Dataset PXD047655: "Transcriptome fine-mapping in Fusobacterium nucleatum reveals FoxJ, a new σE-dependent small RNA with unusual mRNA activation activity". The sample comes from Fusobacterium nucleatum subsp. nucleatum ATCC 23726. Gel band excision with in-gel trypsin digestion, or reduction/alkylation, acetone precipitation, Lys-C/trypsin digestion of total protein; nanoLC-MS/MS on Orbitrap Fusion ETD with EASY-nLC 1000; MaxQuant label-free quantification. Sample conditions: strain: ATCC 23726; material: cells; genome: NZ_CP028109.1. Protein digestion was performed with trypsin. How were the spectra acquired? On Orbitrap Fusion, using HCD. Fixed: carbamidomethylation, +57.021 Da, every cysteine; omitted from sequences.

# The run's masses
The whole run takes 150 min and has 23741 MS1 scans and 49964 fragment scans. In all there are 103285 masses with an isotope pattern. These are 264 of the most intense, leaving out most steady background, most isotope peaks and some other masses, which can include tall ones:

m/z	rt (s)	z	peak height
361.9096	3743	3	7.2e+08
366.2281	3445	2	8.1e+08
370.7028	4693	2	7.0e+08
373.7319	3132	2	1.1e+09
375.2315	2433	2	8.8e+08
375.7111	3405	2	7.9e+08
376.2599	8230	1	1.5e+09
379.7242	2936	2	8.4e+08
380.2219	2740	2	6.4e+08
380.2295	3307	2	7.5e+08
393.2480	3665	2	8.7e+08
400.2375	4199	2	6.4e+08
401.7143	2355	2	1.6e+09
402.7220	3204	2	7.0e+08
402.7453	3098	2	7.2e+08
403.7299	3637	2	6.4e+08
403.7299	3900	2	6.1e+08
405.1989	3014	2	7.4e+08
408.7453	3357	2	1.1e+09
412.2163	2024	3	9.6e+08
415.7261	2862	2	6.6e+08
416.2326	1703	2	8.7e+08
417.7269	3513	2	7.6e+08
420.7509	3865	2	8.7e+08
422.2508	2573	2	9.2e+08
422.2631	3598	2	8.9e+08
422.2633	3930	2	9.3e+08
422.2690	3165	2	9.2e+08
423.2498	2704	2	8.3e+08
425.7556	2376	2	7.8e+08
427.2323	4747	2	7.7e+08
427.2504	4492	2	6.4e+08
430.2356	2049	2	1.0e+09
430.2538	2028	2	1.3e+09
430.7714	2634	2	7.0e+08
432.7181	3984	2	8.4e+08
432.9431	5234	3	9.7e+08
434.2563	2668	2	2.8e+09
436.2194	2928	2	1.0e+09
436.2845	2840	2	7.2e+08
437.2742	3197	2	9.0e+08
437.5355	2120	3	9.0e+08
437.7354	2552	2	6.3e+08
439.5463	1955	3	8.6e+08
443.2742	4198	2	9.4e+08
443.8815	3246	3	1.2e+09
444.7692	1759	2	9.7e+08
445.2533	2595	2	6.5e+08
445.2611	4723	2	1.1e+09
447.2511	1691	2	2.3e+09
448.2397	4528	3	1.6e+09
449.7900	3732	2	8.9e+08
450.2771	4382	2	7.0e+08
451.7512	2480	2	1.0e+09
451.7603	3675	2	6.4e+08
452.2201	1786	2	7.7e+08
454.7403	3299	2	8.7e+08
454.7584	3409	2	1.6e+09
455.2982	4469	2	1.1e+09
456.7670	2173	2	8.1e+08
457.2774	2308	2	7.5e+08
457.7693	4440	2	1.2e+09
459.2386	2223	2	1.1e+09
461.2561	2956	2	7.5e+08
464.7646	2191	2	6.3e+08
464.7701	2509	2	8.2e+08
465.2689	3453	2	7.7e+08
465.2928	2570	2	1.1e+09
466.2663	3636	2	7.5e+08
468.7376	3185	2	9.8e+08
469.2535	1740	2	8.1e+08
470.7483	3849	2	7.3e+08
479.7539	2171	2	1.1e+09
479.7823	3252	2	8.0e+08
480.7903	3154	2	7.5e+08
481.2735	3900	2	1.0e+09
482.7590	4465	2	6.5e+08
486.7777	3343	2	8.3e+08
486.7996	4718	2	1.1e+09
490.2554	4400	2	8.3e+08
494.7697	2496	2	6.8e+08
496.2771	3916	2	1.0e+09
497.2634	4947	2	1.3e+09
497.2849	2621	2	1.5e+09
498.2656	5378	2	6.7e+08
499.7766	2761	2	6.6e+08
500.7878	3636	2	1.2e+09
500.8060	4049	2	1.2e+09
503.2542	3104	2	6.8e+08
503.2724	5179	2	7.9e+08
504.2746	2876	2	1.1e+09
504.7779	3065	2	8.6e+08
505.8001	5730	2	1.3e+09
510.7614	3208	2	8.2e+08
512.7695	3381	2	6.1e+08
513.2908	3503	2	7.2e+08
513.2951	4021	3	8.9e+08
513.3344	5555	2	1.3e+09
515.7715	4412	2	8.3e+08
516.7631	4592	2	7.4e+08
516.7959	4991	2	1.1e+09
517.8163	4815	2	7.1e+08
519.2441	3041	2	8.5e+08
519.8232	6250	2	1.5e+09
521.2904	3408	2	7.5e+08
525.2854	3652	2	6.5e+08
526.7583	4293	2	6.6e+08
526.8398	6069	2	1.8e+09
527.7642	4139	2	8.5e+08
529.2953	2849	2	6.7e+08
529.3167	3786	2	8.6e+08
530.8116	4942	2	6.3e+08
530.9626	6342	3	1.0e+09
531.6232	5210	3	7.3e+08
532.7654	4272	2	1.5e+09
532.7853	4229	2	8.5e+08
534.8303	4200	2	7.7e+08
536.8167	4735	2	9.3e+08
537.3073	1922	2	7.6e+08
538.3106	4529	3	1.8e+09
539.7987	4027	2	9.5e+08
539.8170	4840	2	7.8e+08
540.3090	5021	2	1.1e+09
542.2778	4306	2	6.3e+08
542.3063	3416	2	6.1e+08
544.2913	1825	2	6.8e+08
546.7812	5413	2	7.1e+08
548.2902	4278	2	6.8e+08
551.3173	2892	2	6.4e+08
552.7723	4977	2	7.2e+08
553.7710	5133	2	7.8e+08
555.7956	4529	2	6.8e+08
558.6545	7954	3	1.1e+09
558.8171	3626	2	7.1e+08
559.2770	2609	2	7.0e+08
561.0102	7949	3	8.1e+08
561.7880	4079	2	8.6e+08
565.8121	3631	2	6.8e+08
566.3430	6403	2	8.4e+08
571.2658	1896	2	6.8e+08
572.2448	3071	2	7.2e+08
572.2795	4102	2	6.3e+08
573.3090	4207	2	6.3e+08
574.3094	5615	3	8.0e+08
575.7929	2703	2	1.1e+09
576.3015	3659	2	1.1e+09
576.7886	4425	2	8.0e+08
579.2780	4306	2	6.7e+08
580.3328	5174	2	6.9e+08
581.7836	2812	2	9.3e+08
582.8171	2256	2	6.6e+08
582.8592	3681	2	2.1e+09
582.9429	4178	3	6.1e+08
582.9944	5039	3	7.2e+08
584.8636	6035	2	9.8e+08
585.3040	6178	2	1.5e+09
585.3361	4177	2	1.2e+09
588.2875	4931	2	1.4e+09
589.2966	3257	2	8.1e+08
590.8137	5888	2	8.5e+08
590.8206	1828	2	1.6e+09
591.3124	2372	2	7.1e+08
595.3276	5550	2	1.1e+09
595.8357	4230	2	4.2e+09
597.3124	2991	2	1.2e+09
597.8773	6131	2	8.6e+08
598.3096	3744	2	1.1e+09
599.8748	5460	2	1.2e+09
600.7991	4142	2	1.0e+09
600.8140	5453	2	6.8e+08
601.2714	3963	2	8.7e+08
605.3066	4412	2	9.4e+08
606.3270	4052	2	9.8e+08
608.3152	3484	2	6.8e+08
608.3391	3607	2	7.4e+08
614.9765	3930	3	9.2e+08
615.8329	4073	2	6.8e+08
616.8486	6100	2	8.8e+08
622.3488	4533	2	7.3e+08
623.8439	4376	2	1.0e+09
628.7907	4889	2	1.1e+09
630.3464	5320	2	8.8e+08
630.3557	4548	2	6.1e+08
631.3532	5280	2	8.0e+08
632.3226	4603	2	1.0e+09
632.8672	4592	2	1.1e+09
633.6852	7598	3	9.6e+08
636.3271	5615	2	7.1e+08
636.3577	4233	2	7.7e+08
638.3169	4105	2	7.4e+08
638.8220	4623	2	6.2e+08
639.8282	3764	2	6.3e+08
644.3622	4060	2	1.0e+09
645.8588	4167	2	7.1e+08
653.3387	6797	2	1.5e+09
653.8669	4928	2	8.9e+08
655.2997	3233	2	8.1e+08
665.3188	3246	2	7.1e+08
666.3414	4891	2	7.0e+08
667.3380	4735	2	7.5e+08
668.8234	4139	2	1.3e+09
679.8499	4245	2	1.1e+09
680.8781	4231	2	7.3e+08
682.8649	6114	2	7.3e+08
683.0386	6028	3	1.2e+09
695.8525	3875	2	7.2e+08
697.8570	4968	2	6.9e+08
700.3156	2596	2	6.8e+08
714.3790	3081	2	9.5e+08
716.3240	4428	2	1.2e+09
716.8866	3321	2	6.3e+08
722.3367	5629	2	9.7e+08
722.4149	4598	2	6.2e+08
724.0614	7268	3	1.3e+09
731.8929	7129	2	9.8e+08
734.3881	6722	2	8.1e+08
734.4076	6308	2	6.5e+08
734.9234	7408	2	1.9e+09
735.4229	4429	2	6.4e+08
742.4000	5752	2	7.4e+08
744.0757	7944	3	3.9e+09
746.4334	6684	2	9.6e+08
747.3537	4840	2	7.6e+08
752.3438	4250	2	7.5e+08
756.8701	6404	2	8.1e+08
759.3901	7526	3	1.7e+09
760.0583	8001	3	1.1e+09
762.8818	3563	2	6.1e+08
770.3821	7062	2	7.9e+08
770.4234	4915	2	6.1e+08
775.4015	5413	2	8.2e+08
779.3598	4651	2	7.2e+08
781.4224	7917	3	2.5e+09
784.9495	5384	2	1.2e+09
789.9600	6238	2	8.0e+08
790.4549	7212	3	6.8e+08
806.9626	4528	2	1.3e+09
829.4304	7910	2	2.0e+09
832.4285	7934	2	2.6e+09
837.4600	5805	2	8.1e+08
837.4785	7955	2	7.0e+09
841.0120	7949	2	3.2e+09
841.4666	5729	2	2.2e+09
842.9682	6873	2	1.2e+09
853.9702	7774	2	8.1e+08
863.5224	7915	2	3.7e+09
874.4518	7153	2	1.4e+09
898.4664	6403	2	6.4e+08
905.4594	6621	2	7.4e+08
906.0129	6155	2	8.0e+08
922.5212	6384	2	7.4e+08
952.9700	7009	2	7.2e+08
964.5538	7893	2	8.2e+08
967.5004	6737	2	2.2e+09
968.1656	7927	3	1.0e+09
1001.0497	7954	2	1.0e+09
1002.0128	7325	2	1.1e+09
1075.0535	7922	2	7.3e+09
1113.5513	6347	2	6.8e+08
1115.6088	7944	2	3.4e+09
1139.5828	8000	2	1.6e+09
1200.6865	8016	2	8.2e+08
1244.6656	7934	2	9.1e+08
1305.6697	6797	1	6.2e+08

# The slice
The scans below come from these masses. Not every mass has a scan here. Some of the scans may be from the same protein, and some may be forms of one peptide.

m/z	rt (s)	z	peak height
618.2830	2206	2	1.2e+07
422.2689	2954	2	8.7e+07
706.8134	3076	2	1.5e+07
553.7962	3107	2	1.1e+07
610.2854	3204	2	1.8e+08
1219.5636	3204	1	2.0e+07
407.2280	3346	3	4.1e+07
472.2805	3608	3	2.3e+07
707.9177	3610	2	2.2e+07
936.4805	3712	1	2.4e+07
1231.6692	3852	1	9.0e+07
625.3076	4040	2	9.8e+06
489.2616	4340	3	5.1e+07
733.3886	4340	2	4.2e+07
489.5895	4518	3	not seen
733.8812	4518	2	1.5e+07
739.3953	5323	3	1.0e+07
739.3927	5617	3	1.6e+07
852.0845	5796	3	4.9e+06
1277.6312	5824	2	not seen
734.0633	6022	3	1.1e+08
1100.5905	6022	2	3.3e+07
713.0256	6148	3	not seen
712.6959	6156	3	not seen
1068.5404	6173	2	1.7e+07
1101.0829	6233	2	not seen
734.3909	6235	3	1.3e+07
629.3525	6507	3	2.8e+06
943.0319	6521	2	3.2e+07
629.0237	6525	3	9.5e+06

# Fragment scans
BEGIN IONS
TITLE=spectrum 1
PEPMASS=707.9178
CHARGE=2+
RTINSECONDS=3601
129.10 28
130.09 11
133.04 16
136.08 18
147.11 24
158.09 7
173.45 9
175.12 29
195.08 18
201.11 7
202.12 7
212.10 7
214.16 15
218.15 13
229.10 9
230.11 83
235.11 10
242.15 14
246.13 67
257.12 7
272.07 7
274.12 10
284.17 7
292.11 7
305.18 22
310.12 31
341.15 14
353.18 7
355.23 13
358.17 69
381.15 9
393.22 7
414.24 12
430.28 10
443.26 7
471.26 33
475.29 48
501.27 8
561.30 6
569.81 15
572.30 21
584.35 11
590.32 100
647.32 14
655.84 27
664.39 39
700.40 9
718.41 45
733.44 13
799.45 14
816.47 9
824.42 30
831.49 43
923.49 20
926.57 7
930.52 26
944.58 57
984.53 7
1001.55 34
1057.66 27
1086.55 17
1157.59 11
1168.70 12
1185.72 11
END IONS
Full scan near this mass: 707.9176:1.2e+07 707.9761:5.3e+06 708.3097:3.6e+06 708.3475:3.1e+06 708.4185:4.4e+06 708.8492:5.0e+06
Peak identities: 147.11 = y1 +K; 218.15 = y2 +A; 305.18 = y3 +S; 475.29 = y5 +GL; 590.32 = y6 +N(+0.98); 718.41 = y7 +K; 831.49 = y8 +I; 944.58 = y9 +I; 1057.66 = y10 +I; 1185.72 = y11 +Q; 230.11 = b2 +TQ; 358.17 = b3 +Q; 471.26 = b4 +I; 129.10 = y1-H2O; 130.09 = y1-NH3; 572.30 = y6-H2O; 700.40 = y7-H2O; 926.57 = y9-H2O; 1168.70 = y11-NH3; 212.10 = b2-H2O; 341.15 = b3-NH3; 202.12 = a2; 443.26 = a4; 214.16 = int(QI-CO); 242.15 = int(QI); 257.12 = int(QQ); 355.23 = int(QII); 414.24 = int(IKN(+0.98)G)
Possible sequences: {"TQQIIIKN(+0.98)GLSAK": "firm"}
From: MORN repeat protein (HMPREF0397_1393, D5RDV8)

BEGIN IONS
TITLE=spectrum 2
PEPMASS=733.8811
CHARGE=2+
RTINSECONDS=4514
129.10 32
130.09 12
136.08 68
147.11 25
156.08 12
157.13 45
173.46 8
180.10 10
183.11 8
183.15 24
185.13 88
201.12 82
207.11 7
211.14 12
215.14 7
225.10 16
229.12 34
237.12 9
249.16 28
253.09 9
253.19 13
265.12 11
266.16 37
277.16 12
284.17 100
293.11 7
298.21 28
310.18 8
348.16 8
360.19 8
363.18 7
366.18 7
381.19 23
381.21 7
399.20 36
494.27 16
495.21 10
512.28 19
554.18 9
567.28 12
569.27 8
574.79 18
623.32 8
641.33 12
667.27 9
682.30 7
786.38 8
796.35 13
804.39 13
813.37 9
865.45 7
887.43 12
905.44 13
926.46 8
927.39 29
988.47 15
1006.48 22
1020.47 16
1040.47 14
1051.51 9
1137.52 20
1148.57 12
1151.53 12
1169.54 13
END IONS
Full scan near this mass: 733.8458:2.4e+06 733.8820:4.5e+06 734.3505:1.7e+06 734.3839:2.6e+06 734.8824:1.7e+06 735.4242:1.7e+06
Peak identities: 147.11 = y1 +K; 284.17 = y2 +H; 399.20 = y3 +N(+0.98); 512.28 = y4 +I; 641.33 = y5 +E; 804.39 = y6 +Y; 905.44 = y7 +T; 1006.48 = y8 +T; 1169.54 = y9 +Y; 185.13 = b2 +LA; 298.21 = b3 +L; 129.10 = y1-H2O; 130.09 = y1-NH3; 266.16 = y2-H2O; 381.19 = y3-H2O; 494.27 = y4-H2O; 623.32 = y5-H2O; 786.38 = y6-H2O; 887.43 = y7-H2O; 988.47 = y8-H2O; 1151.53 = y9-H2O; 157.13 = a2; 201.12 = int(IN(+0.98)-CO); 225.10 = int(N(+0.98)H-CO); 229.12 = int(IN(+0.98)); 237.12 = int(YT-CO); 249.16 = int(LY-CO); 253.09 = int(N(+0.98)H); 265.12 = int(YT); 277.16 = int(LY); 293.11 = int(YE); 366.18 = int(IN(+0.98)H); 136.08 = immonium Y
Possible sequences: {"LALYTTYEIN(+0.98)HK": "firm"}
From: MORN repeat protein (HMPREF0397_1393, D5RDV8)

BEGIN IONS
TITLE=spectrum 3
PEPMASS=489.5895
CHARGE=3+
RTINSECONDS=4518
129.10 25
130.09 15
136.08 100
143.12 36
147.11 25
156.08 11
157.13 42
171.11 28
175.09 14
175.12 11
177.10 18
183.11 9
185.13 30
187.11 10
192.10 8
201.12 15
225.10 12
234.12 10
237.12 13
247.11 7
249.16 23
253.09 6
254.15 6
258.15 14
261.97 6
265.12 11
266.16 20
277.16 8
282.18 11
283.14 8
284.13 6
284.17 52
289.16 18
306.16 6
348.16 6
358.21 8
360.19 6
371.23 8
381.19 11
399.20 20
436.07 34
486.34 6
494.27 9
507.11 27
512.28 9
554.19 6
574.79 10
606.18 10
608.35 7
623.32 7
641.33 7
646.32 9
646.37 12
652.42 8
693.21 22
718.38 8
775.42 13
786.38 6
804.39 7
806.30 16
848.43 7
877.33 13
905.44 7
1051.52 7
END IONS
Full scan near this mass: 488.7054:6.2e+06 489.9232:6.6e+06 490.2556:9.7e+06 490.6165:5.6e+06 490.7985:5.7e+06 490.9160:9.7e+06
Same neutral mass as scan 2, at another charge and at about the same time. Shared peaks include scan 2's b2, y1, y2, y3, y4, y5, y6 and y7.
Peak identities: 147.11 = y1 +K; 284.17 = y2 +H; 399.20 = y3 +N(+0.98); 512.28 = y4 +I; 641.33 = y5 +E; 804.39 = y6 +Y; 905.44 = y7 +T; 185.13 = b2 +LA; 129.10 = y1-H2O; 130.09 = y1-NH3; 266.16 = y2-H2O; 381.19 = y3-H2O; 494.27 = y4-H2O; 623.32 = y5-H2O; 786.38 = y6-H2O; 157.13 = a2; 136.08 = immonium Y
Possible sequences: {"LALYTTYEIN(+0.98)HK": "firm"}
From: MORN repeat protein (HMPREF0397_1393, D5RDV8)

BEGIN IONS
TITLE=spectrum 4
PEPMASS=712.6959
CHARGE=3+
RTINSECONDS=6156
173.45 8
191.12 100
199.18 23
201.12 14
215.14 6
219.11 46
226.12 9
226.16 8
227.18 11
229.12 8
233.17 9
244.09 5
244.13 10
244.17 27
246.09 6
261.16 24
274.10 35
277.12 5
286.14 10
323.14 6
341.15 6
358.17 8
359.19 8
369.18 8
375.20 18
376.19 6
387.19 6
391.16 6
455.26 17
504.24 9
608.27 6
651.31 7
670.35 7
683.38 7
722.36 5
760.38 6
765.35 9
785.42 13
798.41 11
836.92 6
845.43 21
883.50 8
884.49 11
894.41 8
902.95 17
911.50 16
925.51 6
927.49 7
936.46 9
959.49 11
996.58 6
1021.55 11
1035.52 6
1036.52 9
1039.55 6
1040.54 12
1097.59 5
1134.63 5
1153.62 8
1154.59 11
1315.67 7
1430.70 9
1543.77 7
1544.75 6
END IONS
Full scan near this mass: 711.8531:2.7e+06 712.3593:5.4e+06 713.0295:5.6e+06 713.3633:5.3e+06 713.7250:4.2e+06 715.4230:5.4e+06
Peak identities: 261.16 = y2 +NK; 375.20 = y3 +N; 651.31 = y5 +FE; 765.35 = y6 +N; 760.38 = y12²⁺; 845.43 = y14²⁺ +GI; 902.95 = y15²⁺ +D; 959.49 = y16²⁺ +L; 219.11 = b2 +AF; 504.24 = b5 +LDG; 244.13 = y2-NH3; 358.17 = y3-NH3; 836.92 = y14-NH3²⁺; 191.12 = a2; 286.14 = int(LDG); 376.19 = int(FLD); 391.16 = int(ENF)
Possible sequences: {"AFLDGIDRIQIENFENNK": "firm"}
From: MORN repeat protein (HMPREF0397_1393, D5RDV8)
Likely also present: ILESYGLDILHVSSGVPNPK, 3+, precursor 713.39. Ions: 227.18 = b2; 244.17 = y2; 455.26 = y4; 785.42 = y8; 884.49 = y9; 1021.55 = y10; 1134.63 = y11

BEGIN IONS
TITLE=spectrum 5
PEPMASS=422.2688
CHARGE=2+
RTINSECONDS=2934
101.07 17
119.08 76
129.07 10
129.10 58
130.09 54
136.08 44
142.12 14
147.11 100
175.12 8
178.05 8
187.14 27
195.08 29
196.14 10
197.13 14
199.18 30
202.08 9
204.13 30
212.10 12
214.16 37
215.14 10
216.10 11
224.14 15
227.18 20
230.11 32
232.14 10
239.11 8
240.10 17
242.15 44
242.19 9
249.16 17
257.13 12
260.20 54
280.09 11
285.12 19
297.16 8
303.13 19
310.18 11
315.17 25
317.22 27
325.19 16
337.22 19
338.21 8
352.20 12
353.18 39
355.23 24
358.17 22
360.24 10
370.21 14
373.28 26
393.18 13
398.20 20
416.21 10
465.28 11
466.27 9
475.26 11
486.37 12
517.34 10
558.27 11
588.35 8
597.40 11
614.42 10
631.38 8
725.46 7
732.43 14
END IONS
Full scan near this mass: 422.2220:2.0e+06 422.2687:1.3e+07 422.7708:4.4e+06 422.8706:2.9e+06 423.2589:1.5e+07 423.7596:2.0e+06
Relative to scan 1, the neutral mass is about 571.30 Da lighter. The peaks in common include that scan's b2, b3 and y1. Moved by the same mass: scan 1's y8 to 260.20 (y2 here), y9 to 373.28 (y3 here), y10 to 486.37 (y4 here), y11 to 614.42 (y5 here).
Peak identities: 147.11 = y1 +K; 260.20 = y2 +I; 373.28 = y3 +I; 486.37 = y4 +I; 614.42 = y5 +Q; 230.11 = b2 +TQ; 358.17 = b3 +Q; 129.10 = y1-H2O; 130.09 = y1-NH3; 242.19 = y2-H2O; 597.40 = y5-NH3; 725.46 = y6-NH3; 212.10 = b2-H2O; 355.23 = int(QII); 370.21 = int(QQI); 101.07 = immonium Q
Possible sequences: {"TQQIIIK": "firm"}
From: MORN repeat protein (HMPREF0397_1393, D5RDV8)
Likely also present: ITNSLIGK, 2+, precursor 423.26. Ions: 204.13 = y2; 215.14 = b2; 317.22 = y3; 416.21 = b4; 517.34 = y5; 631.38 = y6; 732.43 = y7

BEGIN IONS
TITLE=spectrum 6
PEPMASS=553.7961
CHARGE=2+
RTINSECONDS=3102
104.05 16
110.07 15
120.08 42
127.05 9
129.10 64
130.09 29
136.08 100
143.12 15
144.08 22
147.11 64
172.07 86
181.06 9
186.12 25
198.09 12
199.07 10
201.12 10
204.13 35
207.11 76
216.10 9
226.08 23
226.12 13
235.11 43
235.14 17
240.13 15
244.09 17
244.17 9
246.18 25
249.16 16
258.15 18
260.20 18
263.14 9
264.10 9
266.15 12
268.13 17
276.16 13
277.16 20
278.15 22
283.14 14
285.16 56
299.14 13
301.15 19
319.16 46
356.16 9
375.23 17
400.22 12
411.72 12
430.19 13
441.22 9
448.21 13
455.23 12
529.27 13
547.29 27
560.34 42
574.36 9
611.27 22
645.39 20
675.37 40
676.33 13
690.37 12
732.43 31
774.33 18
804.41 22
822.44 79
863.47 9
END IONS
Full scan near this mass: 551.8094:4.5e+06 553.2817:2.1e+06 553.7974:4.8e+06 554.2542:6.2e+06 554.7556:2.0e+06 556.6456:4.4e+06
Peak identities: 147.11 = y1 +K; 276.16 = y2 +E; 375.23 = y3 +V; 560.34 = y5 +GK; 675.37 = y6 +N(+0.98); 822.44 = y7 +F; 411.72 = y7²⁺; 172.07 = b2 +NG; 285.16 = b3 +L; 129.10 = y1-H2O; 130.09 = y1-NH3; 258.15 = y2-H2O; 268.13 = b3-NH3; 144.08 = a2; 301.15 = int(N(+0.98)GK); 400.22 = int(N(+0.98)GKV); 120.08 = immonium F
Possible sequences: {"NGLFN(+0.98)GKVEK": "firm"}
From: MORN repeat protein (HMPREF0397_1393, D5RDV8)

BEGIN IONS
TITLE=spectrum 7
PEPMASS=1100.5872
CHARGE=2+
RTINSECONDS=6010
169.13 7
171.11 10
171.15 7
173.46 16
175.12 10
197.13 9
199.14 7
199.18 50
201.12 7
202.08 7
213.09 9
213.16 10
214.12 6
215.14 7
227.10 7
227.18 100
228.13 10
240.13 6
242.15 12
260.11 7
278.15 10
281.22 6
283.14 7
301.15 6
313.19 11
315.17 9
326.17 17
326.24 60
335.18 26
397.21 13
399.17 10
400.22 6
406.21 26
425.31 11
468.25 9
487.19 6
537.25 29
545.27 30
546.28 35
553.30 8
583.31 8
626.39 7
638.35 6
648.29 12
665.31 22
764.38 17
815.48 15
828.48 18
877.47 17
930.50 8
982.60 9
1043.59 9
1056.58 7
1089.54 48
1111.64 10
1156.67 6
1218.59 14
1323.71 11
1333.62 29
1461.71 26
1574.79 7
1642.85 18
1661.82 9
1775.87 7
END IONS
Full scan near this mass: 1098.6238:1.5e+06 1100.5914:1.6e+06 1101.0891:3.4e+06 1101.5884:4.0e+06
Peak identities: 278.15 = y2 +MK; 335.18 = y3 +G; 406.21 = y4 +A; 537.25 = y5 +M; 665.31 = y6 +Q; 764.38 = y7 +V; 877.47 = y8 +I; 1089.54 = y10 +PD; 545.27 = y10²⁺; 1218.59 = y11 +E; 1333.62 = y12 +D; 1461.71 = y13 +K; 1574.79 = y14 +L; 1661.82 = y15 +S; 1775.87 = y16 +N; 227.18 = b2 +LI; 326.24 = b3 +V; 425.31 = b4 +V; 626.39 = b6 +NS; 982.60 = b9 +LKD; 1111.64 = b10 +E; 1323.71 = b12 +PD; 648.29 = y6-NH3; 199.18 = a2; 171.15 = int(VV-CO); 199.14 = int(VV); 201.12 = int(SL); 202.08 = int(NS); 213.09 = int(PD); 213.16 = int(IV); 214.12 = int(VN); 227.10 = int(EP); 228.13 = int(VQ); 260.11 = int(QM); 283.14 = int(VNS-H2O); 301.15 = int(VNS); 313.19 = int(VVN); 315.17 = int(NSL); 326.17 = int(PDI); 400.22 = int(VVNS); 553.30 = int(PDIVQ)
Possible sequences: {"LIVVNSLKDEPDIVQMAGMK": "firm"}
From: MORN repeat protein (HMPREF0397_1393, D5RDV8)

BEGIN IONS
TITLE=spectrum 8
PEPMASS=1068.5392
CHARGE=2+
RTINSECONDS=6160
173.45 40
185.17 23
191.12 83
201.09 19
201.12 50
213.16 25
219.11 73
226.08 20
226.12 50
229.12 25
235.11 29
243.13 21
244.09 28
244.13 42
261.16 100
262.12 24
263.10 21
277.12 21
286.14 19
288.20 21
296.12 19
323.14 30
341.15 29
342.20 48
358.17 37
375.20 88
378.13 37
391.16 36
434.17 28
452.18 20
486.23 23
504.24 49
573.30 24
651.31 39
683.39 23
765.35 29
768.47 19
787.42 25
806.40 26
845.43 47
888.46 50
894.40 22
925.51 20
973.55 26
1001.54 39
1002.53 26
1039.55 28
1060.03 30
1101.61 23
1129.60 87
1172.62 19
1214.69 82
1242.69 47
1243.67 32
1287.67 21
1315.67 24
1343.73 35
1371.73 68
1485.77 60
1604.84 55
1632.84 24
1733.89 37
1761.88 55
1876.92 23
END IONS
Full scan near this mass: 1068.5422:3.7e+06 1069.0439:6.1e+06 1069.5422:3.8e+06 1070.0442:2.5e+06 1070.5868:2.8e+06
The same neutral mass as scan 4, in a different charge state and at about the same time. The peaks in common include scan 4's b2, b5, y2, y3, y5, y6 and y14²⁺.
Peak identities: 261.16 = y2 +NK; 375.20 = y3 +N; 651.31 = y5 +FE; 765.35 = y6 +N; 894.40 = y7 +E; 845.43 = y14²⁺; 219.11 = b2 +AF; 504.24 = b5 +LDG; 888.46 = b8 +IDR; 1001.54 = b9 +I; 1129.60 = b10 +Q; 1242.69 = b11 +I; 1371.73 = b12 +E; 1485.77 = b13 +N; 1632.84 = b14 +F; 1761.88 = b15 +E; 244.13 = y2-NH3; 358.17 = y3-NH3; 486.23 = b5-H2O; 191.12 = a2; 973.55 = a9; 1101.61 = a10; 1214.69 = a11; 1343.73 = a12; 1604.84 = a14; 1733.89 = a15; 1060.03 = parent-NH3²⁺; 201.12 = int(LD-CO); 226.08 = int(EN-H2O); 229.12 = int(LD); 243.13 = int(IE); 244.09 = int(EN); 262.12 = int(NF); 277.12 = int(FE); 286.14 = int(LDG); 391.16 = int(ENF)
Possible sequences: {"AFLDGIDRIQIENFENNK": "firm"}
From: MORN repeat protein (HMPREF0397_1393, D5RDV8)

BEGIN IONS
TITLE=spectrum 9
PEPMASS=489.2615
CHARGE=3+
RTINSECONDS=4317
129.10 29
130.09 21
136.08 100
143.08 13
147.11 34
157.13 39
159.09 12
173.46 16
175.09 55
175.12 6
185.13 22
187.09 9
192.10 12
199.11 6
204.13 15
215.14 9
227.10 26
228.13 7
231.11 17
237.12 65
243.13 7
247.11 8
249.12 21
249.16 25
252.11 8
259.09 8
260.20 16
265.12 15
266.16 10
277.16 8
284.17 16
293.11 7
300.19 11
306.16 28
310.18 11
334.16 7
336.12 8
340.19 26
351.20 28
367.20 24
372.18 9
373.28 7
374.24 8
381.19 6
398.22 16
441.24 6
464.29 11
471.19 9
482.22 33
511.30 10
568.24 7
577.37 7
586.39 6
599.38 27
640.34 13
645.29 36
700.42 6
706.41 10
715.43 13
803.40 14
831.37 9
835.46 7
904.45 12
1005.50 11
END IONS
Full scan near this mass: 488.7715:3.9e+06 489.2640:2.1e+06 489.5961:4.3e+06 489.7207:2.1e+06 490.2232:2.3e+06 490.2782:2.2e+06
Compared with scan 3, this peptide measures about 0.98 Da lighter. Shared peaks include scan 3's b2, y1 and y2. Shifted by that mass: that scan's y3 to 398.22, y4 to 511.30, y5 to 640.34, y6 to 803.40, y7 to 904.45.
Peak identities: 147.11 = y1 +K; 284.17 = y2 +H; 398.22 = y3 +N; 511.30 = y4 +I; 640.34 = y5 +E; 803.40 = y6 +Y; 904.45 = y7 +T; 1005.50 = y8 +T; 185.13 = b2 +LA; 129.10 = y1-H2O; 130.09 = y1-NH3; 266.16 = y2-H2O; 381.19 = y3-NH3; 157.13 = a2; 136.08 = immonium Y
Possible sequences: {"LALYTTYEINHK": "firm"}
From: MORN repeat protein (HMPREF0397_1393, D5RDV8)
Likely also present: AAEEIIFGK, 2+, precursor 489.27. Ions: 143.08 = b2; 204.13 = y2; 351.20 = y3; 464.29 = y4; 577.37 = y5; 706.41 = y6; 835.46 = y7

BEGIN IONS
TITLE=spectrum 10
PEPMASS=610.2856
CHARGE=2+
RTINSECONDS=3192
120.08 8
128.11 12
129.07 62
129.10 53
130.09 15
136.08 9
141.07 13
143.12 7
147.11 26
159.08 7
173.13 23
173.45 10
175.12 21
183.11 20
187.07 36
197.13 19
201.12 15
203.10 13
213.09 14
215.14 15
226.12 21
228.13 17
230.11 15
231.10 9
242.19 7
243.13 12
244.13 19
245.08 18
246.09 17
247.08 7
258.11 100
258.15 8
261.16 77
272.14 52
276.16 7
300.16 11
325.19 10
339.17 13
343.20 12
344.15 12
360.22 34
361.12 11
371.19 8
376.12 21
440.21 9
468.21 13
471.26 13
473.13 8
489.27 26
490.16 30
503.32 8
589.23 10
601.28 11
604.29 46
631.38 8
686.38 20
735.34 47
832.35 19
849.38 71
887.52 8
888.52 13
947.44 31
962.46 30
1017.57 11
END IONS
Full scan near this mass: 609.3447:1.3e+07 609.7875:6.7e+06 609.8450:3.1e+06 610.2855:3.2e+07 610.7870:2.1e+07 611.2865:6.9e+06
Peak identities: 147.11 = y1 +K; 261.16 = y2 +N; 360.22 = y3 +V; 489.27 = y4 +E; 604.29 = y5 +D; 735.34 = y6 +M; 849.38 = y7 +N; 962.46 = y8 +L; 129.07 = b2 +AG; 258.11 = b3 +E; 371.19 = b4 +L; 129.10 = y1-H2O; 130.09 = y1-NH3; 244.13 = y2-NH3; 343.20 = y3-NH3; 471.26 = y4-H2O; 832.35 = y7-NH3; 468.21 = b5-NH3; 230.11 = a3; 601.28 = parent-H2O²⁺; 159.08 = int(GE-CO); 187.07 = int(GE); 215.14 = int(EL-CO); 228.13 = int(LN); 243.13 = int(EL); 245.08 = int(DE); 246.09 = int(NM); 247.08 = int(MD); 300.16 = int(GEL); 344.15 = int(DEV); 361.12 = int(NMD); 376.12 = int(MDE); 490.16 = int(NMDE)
Possible sequences: {"AGELNMDEVNK": "firm"}
From: MORN repeat protein (HMPREF0397_1393, D5RDV8)

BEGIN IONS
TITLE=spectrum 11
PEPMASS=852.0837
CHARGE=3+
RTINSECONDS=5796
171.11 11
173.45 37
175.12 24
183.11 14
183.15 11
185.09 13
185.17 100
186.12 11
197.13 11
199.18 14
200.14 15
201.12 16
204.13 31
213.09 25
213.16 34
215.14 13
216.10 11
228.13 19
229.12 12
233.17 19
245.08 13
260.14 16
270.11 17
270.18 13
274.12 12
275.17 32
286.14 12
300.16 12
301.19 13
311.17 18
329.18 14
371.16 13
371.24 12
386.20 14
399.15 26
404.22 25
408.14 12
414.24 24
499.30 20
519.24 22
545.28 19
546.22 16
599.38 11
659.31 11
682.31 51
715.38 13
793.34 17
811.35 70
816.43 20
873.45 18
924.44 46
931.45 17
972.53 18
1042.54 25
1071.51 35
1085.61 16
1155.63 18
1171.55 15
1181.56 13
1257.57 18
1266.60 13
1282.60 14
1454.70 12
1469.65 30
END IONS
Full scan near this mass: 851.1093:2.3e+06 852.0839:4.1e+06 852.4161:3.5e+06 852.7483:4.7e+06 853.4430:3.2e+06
Peak identities: 204.13 = y2 +GK; 275.17 = y3 +A; 404.22 = y4 +E; 519.24 = y5 +D; 682.31 = y6 +Y; 811.35 = y7 +E; 924.44 = y8 +I; 1071.51 = y9 +F; 1257.57 = y11 +GE; 1469.65 = y13 +PD; 1171.55 = y22²⁺; 213.16 = b2 +LV; 270.18 = b3 +G; 972.53 = b10; 1085.61 = b11 +L; 186.12 = y2-H2O; 386.20 = y4-H2O; 793.34 = y7-H2O; 185.17 = a2; 171.11 = int(GI); 185.09 = int(PD-CO); 213.09 = int(PD); 216.10 = int(GTG); 245.08 = int(DE); 260.14 = int(MK); 270.11 = int(PDG); 286.14 = int(DGL); 329.18 = int(GTGI); 399.15 = int(PDGE); 408.14 = int(EYD); 414.24 = int(KDGL); 546.22 = int(PDGEF); 659.31 = int(PDGEFI)
Possible sequences: {"LVGTGIMKDGLPDGEFIEYDEAGK": "firm"}
From: MORN repeat protein (HMPREF0397_1393, D5RDV8)

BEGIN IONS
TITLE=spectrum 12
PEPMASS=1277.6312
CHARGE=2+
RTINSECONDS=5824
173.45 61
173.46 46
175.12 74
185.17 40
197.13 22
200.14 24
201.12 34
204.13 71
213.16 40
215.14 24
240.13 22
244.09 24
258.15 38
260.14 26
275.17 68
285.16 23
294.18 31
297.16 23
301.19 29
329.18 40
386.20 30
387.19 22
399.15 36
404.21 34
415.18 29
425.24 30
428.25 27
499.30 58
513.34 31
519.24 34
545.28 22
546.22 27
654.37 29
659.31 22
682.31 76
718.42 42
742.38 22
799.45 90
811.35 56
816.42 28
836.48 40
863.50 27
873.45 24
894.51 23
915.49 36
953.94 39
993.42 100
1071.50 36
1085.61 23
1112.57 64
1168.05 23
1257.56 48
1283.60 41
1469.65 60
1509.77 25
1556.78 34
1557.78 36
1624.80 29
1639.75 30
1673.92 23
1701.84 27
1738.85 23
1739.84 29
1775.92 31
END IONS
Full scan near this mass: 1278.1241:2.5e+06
Same neutral mass as scan 11, in a different charge state and at about the same time. The peaks in common include scan 11's y3, y4, y5, y6, y7, y9, y11 and y13.
Peak identities: 204.13 = y2 +GK; 275.17 = y3 +A; 404.21 = y4 +E; 519.24 = y5 +D; 682.31 = y6 +Y; 811.35 = y7 +E; 1071.50 = y9 +FI; 1257.56 = y11 +GE; 1469.65 = y13 +PD; 1639.75 = y15 +GL; 213.16 = b2 +LV; 428.25 = b5 +GTG; 915.49 = b9; 1085.61 = b11 +GL; 742.38 = b15²⁺; 258.15 = y3-NH3; 386.20 = y4-H2O; 387.19 = y4-NH3; 654.37 = b7-H2O; 185.17 = a2; 329.18 = int(GTGI); 399.15 = int(PDGE); 546.22 = int(PDGEF); 659.31 = int(PDGEFI)
Possible sequences: {"LVGTGIMKDGLPDGEFIEYDEAGK": "good"}
From: MORN repeat protein (HMPREF0397_1393, D5RDV8)

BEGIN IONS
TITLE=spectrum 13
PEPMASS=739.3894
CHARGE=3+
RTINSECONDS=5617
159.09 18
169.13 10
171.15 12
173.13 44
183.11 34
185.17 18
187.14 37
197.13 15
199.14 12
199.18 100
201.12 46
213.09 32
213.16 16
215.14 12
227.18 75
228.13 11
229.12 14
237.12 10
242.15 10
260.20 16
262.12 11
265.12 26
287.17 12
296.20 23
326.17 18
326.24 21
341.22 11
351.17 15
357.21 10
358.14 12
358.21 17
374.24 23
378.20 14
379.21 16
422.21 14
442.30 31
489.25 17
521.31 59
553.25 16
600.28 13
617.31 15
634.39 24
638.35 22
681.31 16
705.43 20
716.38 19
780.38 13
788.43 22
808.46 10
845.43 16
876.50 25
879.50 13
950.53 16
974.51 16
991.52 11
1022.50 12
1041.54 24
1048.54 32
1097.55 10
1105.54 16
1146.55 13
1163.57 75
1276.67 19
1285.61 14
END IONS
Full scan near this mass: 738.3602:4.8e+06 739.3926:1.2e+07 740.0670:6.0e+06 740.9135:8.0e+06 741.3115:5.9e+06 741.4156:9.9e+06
Compared with scan 7, the neutral mass is about 15.99 Da heavier. The peaks in common include that scan's b2 and b3. Moved by the same mass: that scan's y3 to 351.17, y4 to 422.21, y5 to 553.25, y6 to 681.31, y7 to 780.38.
Peak identities: 351.17 = y3 +GM(+15.99)K; 422.21 = y4 +A; 553.25 = y5 +M; 681.31 = y6 +Q; 780.38 = y7 +V; 1105.54 = y10 +PDI; 227.18 = b2 +LI; 326.24 = b3 +V; 287.17 = y3-CH4SO; 358.21 = y4-CH4SO; 489.25 = y5-CH4SO; 617.31 = y6-CH4SO; 716.38 = y7-CH4SO; 1041.54 = y10-CH4SO; 1285.61 = y12-CH4SO; 199.18 = a2; 326.17 = int(PDI); 341.22 = int(IVQ); 357.21 = int(LKD)
Possible sequences: {"LIVVNSLKDEPDIVQMAGM(+15.99)K": "good"}
From: MORN repeat protein (HMPREF0397_1393, D5RDV8)

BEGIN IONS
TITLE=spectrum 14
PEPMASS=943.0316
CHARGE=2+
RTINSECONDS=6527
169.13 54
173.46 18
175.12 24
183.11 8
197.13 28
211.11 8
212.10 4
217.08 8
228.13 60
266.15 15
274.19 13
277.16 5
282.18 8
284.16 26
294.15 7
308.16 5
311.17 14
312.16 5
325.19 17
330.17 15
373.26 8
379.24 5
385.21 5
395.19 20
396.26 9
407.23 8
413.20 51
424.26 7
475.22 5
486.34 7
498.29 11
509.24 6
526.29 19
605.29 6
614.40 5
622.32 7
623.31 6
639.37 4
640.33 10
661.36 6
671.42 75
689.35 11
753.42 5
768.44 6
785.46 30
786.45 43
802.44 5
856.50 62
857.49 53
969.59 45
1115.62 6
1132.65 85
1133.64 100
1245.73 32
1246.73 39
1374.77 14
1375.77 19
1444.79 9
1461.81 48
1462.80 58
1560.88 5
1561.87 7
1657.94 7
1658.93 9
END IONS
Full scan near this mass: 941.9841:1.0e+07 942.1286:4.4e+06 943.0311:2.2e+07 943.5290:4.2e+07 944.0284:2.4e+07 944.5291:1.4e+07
Peak identities: 175.12 = y1 +R; 274.19 = y2 +V; 373.26 = y3 +V; 486.34 = y4 +L; 614.40 = y5 +Q; 671.42 = y6 +G; 785.46 = y7 +N; 856.50 = y8 +A; 969.59 = y9 +L; 1132.65 = y10 +Y; 1245.73 = y11 +I; 1374.77 = y12 +E; 1461.81 = y13 +S; 1560.88 = y14 +V; 1657.94 = y15 +P; 228.13 = b2 +LN; 325.19 = b3 +P; 424.26 = b4 +V; 640.33 = b6 +SE; 753.42 = b7 +I; 768.44 = y7-NH3; 1115.62 = y10-NH3; 1444.79 = y13-NH3; 211.11 = b2-NH3; 308.16 = b3-NH3; 407.23 = b4-NH3; 622.32 = b6-H2O; 623.31 = b6-NH3; 396.26 = a4; 169.13 = int(PV-CO); 197.13 = int(PV); 212.10 = int(NP); 217.08 = int(SE); 266.15 = int(PVS-H2O); 277.16 = int(IY); 284.16 = int(PVS); 311.17 = int(NPV); 312.16 = int(SEI-H2O); 330.17 = int(SEI); 413.20 = int(PVSE); 526.29 = int(PVSEI); 689.35 = int(PVSEIY); 1133.64 = y10 isotope; 1246.73 = y11 isotope; 1375.77 = y12 isotope; 1462.80 = y13 isotope; 1561.87 = y14 isotope
Possible sequences: {"LNPVSEIYLANGQLVVR": "firm"}
From: MORN repeat protein (HMPREF0397_1393, D5RDV8)

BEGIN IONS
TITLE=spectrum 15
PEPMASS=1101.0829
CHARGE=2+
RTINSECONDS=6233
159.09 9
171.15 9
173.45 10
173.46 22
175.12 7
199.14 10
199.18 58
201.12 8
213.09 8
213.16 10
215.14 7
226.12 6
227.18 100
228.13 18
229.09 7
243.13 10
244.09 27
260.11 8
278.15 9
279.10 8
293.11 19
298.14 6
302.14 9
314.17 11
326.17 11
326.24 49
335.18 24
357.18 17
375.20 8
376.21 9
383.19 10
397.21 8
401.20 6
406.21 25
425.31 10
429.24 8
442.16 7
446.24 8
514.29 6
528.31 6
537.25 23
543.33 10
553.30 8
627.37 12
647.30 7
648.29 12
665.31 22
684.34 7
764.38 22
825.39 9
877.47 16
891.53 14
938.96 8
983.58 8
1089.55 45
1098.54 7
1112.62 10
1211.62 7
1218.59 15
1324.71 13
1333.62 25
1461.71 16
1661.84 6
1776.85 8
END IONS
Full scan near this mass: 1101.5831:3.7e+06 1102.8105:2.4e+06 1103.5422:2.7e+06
Against scan 7, the neutral mass is about 0.99 Da heavier. Shared peaks include that scan's y6, y7, y8, y10, y11, y12, y13 and y15. Shifted by that mass: that scan's b6 to 627.37, b9 to 983.58, b10 to 1112.62, b12 to 1324.71, y16 to 1776.85.
Peak identities: 278.15 = y2 +MK; 335.18 = y3 +G; 406.21 = y4 +A; 537.25 = y5 +M; 665.31 = y6 +Q; 764.38 = y7 +V; 877.47 = y8 +I; 1089.55 = y10 +PD; 1218.59 = y11 +E; 1333.62 = y12 +D; 1461.71 = y13 +K; 1661.84 = y15 +SL; 1776.85 = y16 +N(+0.98); 227.18 = b2 +LI; 326.24 = b3 +V; 425.31 = b4 +V; 627.37 = b6 +N(+0.98)S; 983.58 = b9 +LKD; 1112.62 = b10 +E; 1324.71 = b12 +PD; 648.29 = y6-NH3; 199.18 = a2; 171.15 = int(VV-CO); 199.14 = int(VV); 201.12 = int(SL); 213.09 = int(PD); 213.16 = int(IV); 228.13 = int(VQ); 260.11 = int(QM); 302.14 = int(VN(+0.98)S); 314.17 = int(VVN(+0.98)); 326.17 = int(PDI); 401.20 = int(VVN(+0.98)S); 553.30 = int(PDIVQ); 684.34 = int(PDIVQM)
Possible sequences: {"LIVVN(+0.98)SLKDEPDIVQMAGMK": "firm"}
From: MORN repeat protein (HMPREF0397_1393, D5RDV8)

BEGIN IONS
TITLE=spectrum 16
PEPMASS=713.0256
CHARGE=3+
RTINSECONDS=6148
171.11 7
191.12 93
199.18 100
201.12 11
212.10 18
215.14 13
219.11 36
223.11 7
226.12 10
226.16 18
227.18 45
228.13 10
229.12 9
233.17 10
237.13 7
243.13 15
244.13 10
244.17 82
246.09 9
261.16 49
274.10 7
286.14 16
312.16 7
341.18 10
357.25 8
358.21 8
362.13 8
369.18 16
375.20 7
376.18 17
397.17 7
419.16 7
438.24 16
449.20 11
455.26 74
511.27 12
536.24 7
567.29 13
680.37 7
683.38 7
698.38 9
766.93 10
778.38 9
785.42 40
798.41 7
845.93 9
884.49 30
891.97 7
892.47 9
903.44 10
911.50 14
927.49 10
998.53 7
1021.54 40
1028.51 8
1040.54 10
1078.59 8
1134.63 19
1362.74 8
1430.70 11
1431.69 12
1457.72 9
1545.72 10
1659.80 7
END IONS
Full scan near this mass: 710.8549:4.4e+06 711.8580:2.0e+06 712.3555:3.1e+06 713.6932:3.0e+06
Peak identities: 261.16 = y2 +NK; 376.18 = y3 +N(+0.98); 845.93 = y14²⁺; 903.44 = y15²⁺ +D; 219.11 = b2 +AF; 244.13 = y2-NH3; 191.12 = a2
Possible sequences: {"AFLDGIDRIQIENFEN(+0.98)NK": "tentative"}
From: MORN repeat protein (HMPREF0397_1393, D5RDV8), if the peptide is right

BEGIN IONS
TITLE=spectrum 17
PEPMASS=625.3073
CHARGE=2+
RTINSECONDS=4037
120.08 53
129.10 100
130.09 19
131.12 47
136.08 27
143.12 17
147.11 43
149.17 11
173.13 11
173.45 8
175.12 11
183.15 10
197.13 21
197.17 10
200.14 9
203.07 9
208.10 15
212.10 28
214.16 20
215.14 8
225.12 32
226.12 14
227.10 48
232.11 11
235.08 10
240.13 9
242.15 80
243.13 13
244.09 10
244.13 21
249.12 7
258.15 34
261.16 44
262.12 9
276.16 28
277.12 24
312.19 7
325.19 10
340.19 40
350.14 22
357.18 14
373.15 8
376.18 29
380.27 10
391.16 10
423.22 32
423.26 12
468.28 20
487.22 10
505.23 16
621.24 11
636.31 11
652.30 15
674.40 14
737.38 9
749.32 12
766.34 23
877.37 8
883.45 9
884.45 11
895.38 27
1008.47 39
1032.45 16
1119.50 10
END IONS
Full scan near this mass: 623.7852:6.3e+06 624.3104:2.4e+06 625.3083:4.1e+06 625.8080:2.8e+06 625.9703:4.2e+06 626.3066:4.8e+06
Peak identities: 147.11 = y1 +K; 261.16 = y2 +N; 376.18 = y3 +N(+0.98); 505.23 = y4 +E; 652.30 = y5 +F; 766.34 = y6 +N; 895.38 = y7 +E; 1008.47 = y8 +I; 242.15 = b2 +IQ; 129.10 = y1-H2O; 130.09 = y1-NH3; 244.13 = y2-NH3; 487.22 = y4-H2O; 877.37 = y7-H2O; 1119.50 = y9-NH3; 225.12 = b2-NH3; 214.16 = a2; 357.18 = int(IEN); 373.15 = int(ENF-H2O); 391.16 = int(ENF); 120.08 = immonium F
Possible sequences: {"IQIENFEN(+0.98)NK": "good"}
From: MORN repeat protein (HMPREF0397_1393, D5RDV8)

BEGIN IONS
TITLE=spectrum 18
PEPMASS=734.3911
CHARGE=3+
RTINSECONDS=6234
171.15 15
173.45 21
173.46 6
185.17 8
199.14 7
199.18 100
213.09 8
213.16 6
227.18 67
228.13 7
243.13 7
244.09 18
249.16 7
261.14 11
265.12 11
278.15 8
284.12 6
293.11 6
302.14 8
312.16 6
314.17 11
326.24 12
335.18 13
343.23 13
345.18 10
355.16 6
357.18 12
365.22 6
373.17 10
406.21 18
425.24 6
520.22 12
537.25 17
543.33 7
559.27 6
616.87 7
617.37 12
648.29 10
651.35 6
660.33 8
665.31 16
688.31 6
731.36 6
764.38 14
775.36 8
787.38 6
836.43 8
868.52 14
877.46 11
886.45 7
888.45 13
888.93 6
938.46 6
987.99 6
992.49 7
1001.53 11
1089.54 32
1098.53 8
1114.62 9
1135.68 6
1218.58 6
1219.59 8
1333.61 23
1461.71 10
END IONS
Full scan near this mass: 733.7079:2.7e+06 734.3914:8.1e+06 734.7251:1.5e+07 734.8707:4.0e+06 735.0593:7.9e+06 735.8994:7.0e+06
Same neutral mass as scan 15, at another charge and at about the same time. The peaks in common include scan 15's y5, y6, y7, y8, y10, y11, y12 and y13.
Peak identities: 278.15 = y2 +MK; 335.18 = y3 +G; 406.21 = y4 +A; 537.25 = y5 +M; 665.31 = y6 +Q; 764.38 = y7 +V; 877.46 = y8 +I; 992.49 = y9 +D; 1089.54 = y10 +P; 1218.58 = y11 +E; 1333.61 = y12 +D; 1461.71 = y13 +K; 731.36 = y13²⁺; 888.93 = y16²⁺ +N(+0.98)SL; 938.46 = y17²⁺ +V; 987.99 = y18²⁺ +V; 227.18 = b2 +LI; 326.24 = b3 +V; 520.22 = y5-NH3; 648.29 = y6-NH3; 199.18 = a2; 171.15 = int(VV-CO); 185.17 = int(IV-CO); 199.14 = int(VV); 213.09 = int(PD); 213.16 = int(IV); 228.13 = int(VQ); 284.12 = int(VN(+0.98)S-H2O); 302.14 = int(VN(+0.98)S); 314.17 = int(VVN(+0.98)); 355.16 = int(KDE-H2O); 373.17 = int(KDE); 425.24 = int(PDIV); 1219.59 = y11 isotope
Possible sequences: {"LIVVN(+0.98)SLKDEPDIVQMAGMK": "good"}
From: MORN repeat protein (HMPREF0397_1393, D5RDV8)

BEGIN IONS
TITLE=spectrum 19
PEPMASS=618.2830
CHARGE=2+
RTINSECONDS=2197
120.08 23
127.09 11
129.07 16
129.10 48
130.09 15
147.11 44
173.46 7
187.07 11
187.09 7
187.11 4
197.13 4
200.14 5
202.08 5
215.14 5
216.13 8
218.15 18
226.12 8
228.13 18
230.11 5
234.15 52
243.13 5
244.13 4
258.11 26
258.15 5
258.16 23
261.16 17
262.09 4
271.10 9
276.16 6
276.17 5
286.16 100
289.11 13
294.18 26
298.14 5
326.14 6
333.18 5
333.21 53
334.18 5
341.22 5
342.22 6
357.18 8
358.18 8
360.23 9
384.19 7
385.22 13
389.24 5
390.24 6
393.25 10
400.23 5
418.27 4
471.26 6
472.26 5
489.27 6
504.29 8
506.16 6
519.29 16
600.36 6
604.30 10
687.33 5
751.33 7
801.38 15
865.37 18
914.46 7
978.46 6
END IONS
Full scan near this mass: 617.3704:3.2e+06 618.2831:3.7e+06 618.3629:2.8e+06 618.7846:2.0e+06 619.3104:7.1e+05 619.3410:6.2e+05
Relative to scan 10, the neutral mass is about 15.99 Da heavier. Recurring here: scan 10's b2, b3, y1, y2, y3, y4 and y5. Shifted by that mass: that scan's y6 to 751.33, y7 to 865.37, y8 to 978.46.
Peak identities: 147.11 = y1 +K; 261.16 = y2 +N; 360.23 = y3 +V; 489.27 = y4 +E; 604.30 = y5 +D; 751.33 = y6 +M(+15.99); 865.37 = y7 +N; 978.46 = y8 +L; 129.07 = b2 +AG; 258.11 = b3 +E; 129.10 = y1-H2O; 130.09 = y1-NH3; 244.13 = y2-NH3; 471.26 = y4-H2O; 687.33 = y6-CH4SO; 801.38 = y7-CH4SO; 914.46 = y8-CH4SO; 230.11 = a3; 357.18 = int(ELN); 506.16 = int(NM(+15.99)DE)
Possible sequences: {"AGELNM(+15.99)DEVNK": "firm"}
From: MORN repeat protein (HMPREF0397_1393, D5RDV8)

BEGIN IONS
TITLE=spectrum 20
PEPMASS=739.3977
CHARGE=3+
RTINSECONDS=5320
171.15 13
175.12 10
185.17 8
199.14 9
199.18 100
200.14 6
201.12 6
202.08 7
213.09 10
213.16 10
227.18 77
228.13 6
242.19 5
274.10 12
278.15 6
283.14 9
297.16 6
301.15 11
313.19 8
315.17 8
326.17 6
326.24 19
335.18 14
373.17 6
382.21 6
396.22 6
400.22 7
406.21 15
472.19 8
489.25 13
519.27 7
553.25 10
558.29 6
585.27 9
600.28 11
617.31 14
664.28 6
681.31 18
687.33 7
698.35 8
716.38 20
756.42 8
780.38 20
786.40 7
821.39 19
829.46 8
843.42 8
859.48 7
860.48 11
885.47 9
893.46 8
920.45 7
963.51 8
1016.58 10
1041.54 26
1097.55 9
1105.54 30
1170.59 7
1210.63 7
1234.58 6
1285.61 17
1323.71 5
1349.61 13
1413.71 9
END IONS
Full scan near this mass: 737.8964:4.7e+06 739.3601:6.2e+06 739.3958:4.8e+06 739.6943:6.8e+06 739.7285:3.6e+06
The same precursor as scan 13, but 5 min earlier. A modification may sit on another residue here, which would move the fragments between the two sites. The peaks in common include that scan's b2, b3, y5, y6, y7 and y10.
Peak identities: 278.15 = y2 +MK; 335.18 = y3 +G; 406.21 = y4 +A; 553.25 = y5 +M(+15.99); 681.31 = y6 +Q; 780.38 = y7 +V; 893.46 = y8 +I; 1105.54 = y10 +PD; 1234.58 = y11 +E; 1349.61 = y12 +D; 227.18 = b2 +LI; 326.24 = b3 +V; 1323.71 = b12; 489.25 = y5-CH4SO; 617.31 = y6-CH4SO; 664.28 = y6-NH3; 716.38 = y7-CH4SO; 829.46 = y8-CH4SO; 1041.54 = y10-CH4SO; 1170.59 = y11-CH4SO; 1285.61 = y12-CH4SO; 1413.71 = y13-CH4SO; 199.18 = a2; 171.15 = int(VV-CO); 185.17 = int(IV-CO); 199.14 = int(VV); 200.14 = int(VQ-CO); 201.12 = int(SL); 202.08 = int(NS); 213.09 = int(PD); 213.16 = int(IV); 228.13 = int(VQ); 242.19 = int(LK); 283.14 = int(VNS-H2O); 297.16 = int(NSL-H2O); 301.15 = int(VNS); 313.19 = int(VVN); 315.17 = int(NSL); 326.17 = int(PDI); 373.17 = int(KDE); 400.22 = int(VVNS)
Possible sequences: {"LIVVNSLKDEPDIVQM(+15.99)AGMK": "firm"}
From: MORN repeat protein (HMPREF0397_1393, D5RDV8)

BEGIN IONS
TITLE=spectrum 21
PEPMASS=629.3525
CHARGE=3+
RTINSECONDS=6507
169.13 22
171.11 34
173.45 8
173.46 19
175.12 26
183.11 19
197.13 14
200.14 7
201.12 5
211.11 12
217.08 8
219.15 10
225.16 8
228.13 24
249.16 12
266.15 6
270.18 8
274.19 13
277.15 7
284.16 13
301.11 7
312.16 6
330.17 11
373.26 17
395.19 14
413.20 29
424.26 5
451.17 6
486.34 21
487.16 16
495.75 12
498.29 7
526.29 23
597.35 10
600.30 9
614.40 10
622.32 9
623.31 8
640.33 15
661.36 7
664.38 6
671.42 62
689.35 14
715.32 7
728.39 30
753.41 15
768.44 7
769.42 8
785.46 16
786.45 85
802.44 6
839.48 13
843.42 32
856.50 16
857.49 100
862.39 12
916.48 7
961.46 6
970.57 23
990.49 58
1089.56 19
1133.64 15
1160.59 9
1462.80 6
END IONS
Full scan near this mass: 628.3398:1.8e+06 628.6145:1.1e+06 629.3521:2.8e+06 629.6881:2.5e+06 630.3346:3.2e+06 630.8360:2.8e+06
Relative to scan 14, the neutral mass is about 0.99 Da heavier. The peaks in common include that scan's b6, b7, y1, y2, y3, y4, y5 and y6. Shifted by that mass: that scan's y7 to 786.45, y8 to 857.49, y9 to 970.57, y10 to 1133.64, y13 to 1462.80.
Peak identities: 175.12 = y1 +R; 274.19 = y2 +V; 373.26 = y3 +V; 486.34 = y4 +L; 614.40 = y5 +Q; 671.42 = y6 +G; 786.45 = y7 +N(+0.98); 857.49 = y8 +A; 970.57 = y9 +L; 1133.64 = y10 +Y; 1462.80 = y13 +SEI; 228.13 = b2 +LN; 424.26 = b4 +PV; 640.33 = b6 +SE; 753.41 = b7 +I; 916.48 = b8 +Y; 769.42 = y7-NH3; 211.11 = b2-NH3; 622.32 = b6-H2O; 623.31 = b6-NH3; 200.14 = a2; 169.13 = int(PV-CO); 197.13 = int(PV); 217.08 = int(SE); 249.16 = int(IY-CO); 266.15 = int(PVS-H2O); 277.15 = int(IY); 284.16 = int(PVS); 301.11 = int(N(+0.98)GQ); 312.16 = int(SEI-H2O); 330.17 = int(SEI); 413.20 = int(PVSE); 526.29 = int(PVSEI); 689.35 = int(PVSEIY)
Possible sequences: {"LNPVSEIYLAN(+0.98)GQLVVR": "firm"}
From: MORN repeat protein (HMPREF0397_1393, D5RDV8)

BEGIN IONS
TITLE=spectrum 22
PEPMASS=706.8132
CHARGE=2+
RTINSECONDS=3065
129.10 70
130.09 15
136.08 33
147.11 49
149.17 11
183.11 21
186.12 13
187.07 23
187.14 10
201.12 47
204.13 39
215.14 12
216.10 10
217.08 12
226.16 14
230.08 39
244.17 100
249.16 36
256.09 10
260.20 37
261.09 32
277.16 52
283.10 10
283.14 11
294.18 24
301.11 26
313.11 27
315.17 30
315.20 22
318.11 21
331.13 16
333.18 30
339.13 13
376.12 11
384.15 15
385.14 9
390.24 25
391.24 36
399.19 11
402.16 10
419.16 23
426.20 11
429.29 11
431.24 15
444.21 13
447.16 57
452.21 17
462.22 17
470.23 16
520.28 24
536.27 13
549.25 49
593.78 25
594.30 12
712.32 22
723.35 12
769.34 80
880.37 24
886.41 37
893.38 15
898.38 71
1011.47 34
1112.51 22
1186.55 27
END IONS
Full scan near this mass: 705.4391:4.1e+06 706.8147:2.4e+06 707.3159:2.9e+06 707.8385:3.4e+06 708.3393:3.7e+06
Peak identities: 147.11 = y1 +K; 204.13 = y2 +G; 333.18 = y3 +E; 462.22 = y4 +E; 549.25 = y5 +S; 712.32 = y6 +Y; 769.34 = y7 +G; 898.38 = y8 +E; 1011.47 = y9 +L; 1112.51 = y10 +T; 187.07 = b2 +AN(+0.98); 301.11 = b3 +N; 402.16 = b4 +T; 129.10 = y1-H2O; 130.09 = y1-NH3; 186.12 = y2-H2O; 315.17 = y3-H2O; 444.21 = y4-H2O; 880.37 = y8-H2O; 283.10 = b3-H2O; 384.15 = b4-H2O; 385.14 = b4-NH3; 313.11 = int(N(+0.98)NT-H2O); 331.13 = int(N(+0.98)NT); 136.08 = immonium Y
Possible sequences: {"AN(+0.98)NTLEGYSEEGK": "firm"}
From: MORN repeat protein (HMPREF0397_1393, D5RDV8)

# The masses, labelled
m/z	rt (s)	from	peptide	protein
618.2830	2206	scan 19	AGELNM(+15.99)DEVNK	MORN repeat protein (D5RDV8)
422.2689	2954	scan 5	TQQIIIK	MORN repeat protein (D5RDV8)
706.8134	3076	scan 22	AN(+0.98)NTLEGYSEEGK	MORN repeat protein (D5RDV8)
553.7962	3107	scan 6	NGLFN(+0.98)GKVEK	MORN repeat protein (D5RDV8)
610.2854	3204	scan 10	AGELNMDEVNK	MORN repeat protein (D5RDV8)
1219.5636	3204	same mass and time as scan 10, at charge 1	AGELNMDEVNK	MORN repeat protein (D5RDV8)
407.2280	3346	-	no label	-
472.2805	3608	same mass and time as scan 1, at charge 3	TQQIIIKN(+0.98)GLSAK	MORN repeat protein (D5RDV8)
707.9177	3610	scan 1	TQQIIIKN(+0.98)GLSAK	MORN repeat protein (D5RDV8)
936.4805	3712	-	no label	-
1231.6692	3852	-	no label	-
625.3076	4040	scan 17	IQIENFEN(+0.98)NK	MORN repeat protein (D5RDV8)
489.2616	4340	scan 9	LALYTTYEINHK	MORN repeat protein (D5RDV8)
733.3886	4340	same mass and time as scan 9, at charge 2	LALYTTYEINHK	MORN repeat protein (D5RDV8)
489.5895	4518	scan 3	LALYTTYEIN(+0.98)HK	MORN repeat protein (D5RDV8)
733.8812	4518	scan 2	LALYTTYEIN(+0.98)HK	MORN repeat protein (D5RDV8)
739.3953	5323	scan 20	LIVVNSLKDEPDIVQM(+15.99)AGMK	MORN repeat protein (D5RDV8)
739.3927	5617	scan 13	LIVVNSLKDEPDIVQMAGM(+15.99)K	MORN repeat protein (D5RDV8)
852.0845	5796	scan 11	LVGTGIMKDGLPDGEFIEYDEAGK	MORN repeat protein (D5RDV8)
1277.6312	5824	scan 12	LVGTGIMKDGLPDGEFIEYDEAGK	MORN repeat protein (D5RDV8)
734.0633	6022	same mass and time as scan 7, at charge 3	LIVVNSLKDEPDIVQMAGMK	MORN repeat protein (D5RDV8)
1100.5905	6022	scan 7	LIVVNSLKDEPDIVQMAGMK	MORN repeat protein (D5RDV8)
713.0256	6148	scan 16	AFLDGIDRIQIENFEN(+0.98)NK (only a guess)	MORN repeat protein (D5RDV8), if the peptide is right
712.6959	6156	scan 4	AFLDGIDRIQIENFENNK	MORN repeat protein (D5RDV8)
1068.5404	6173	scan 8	AFLDGIDRIQIENFENNK	MORN repeat protein (D5RDV8)
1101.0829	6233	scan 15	LIVVN(+0.98)SLKDEPDIVQMAGMK	MORN repeat protein (D5RDV8)
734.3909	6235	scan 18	LIVVN(+0.98)SLKDEPDIVQMAGMK	MORN repeat protein (D5RDV8)
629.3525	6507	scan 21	LNPVSEIYLAN(+0.98)GQLVVR	MORN repeat protein (D5RDV8)
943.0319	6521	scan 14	LNPVSEIYLANGQLVVR	MORN repeat protein (D5RDV8)
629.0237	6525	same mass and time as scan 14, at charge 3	LNPVSEIYLANGQLVVR	MORN repeat protein (D5RDV8)

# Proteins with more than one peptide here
- Scans 1, 2, 3, 4, 5, 6, 7, 8, 9, 10, 11, 12, 13, 14, 15, 17, 18, 19, 20, 21 and 22: 11 peptides of MORN repeat protein (HMPREF0397_1393, D5RDV8). These scans cover residues 29-39, 60-92, 102-118, 151-193, 227-236 and 244-267 of its 281 residues. Scan 16 may belong here too.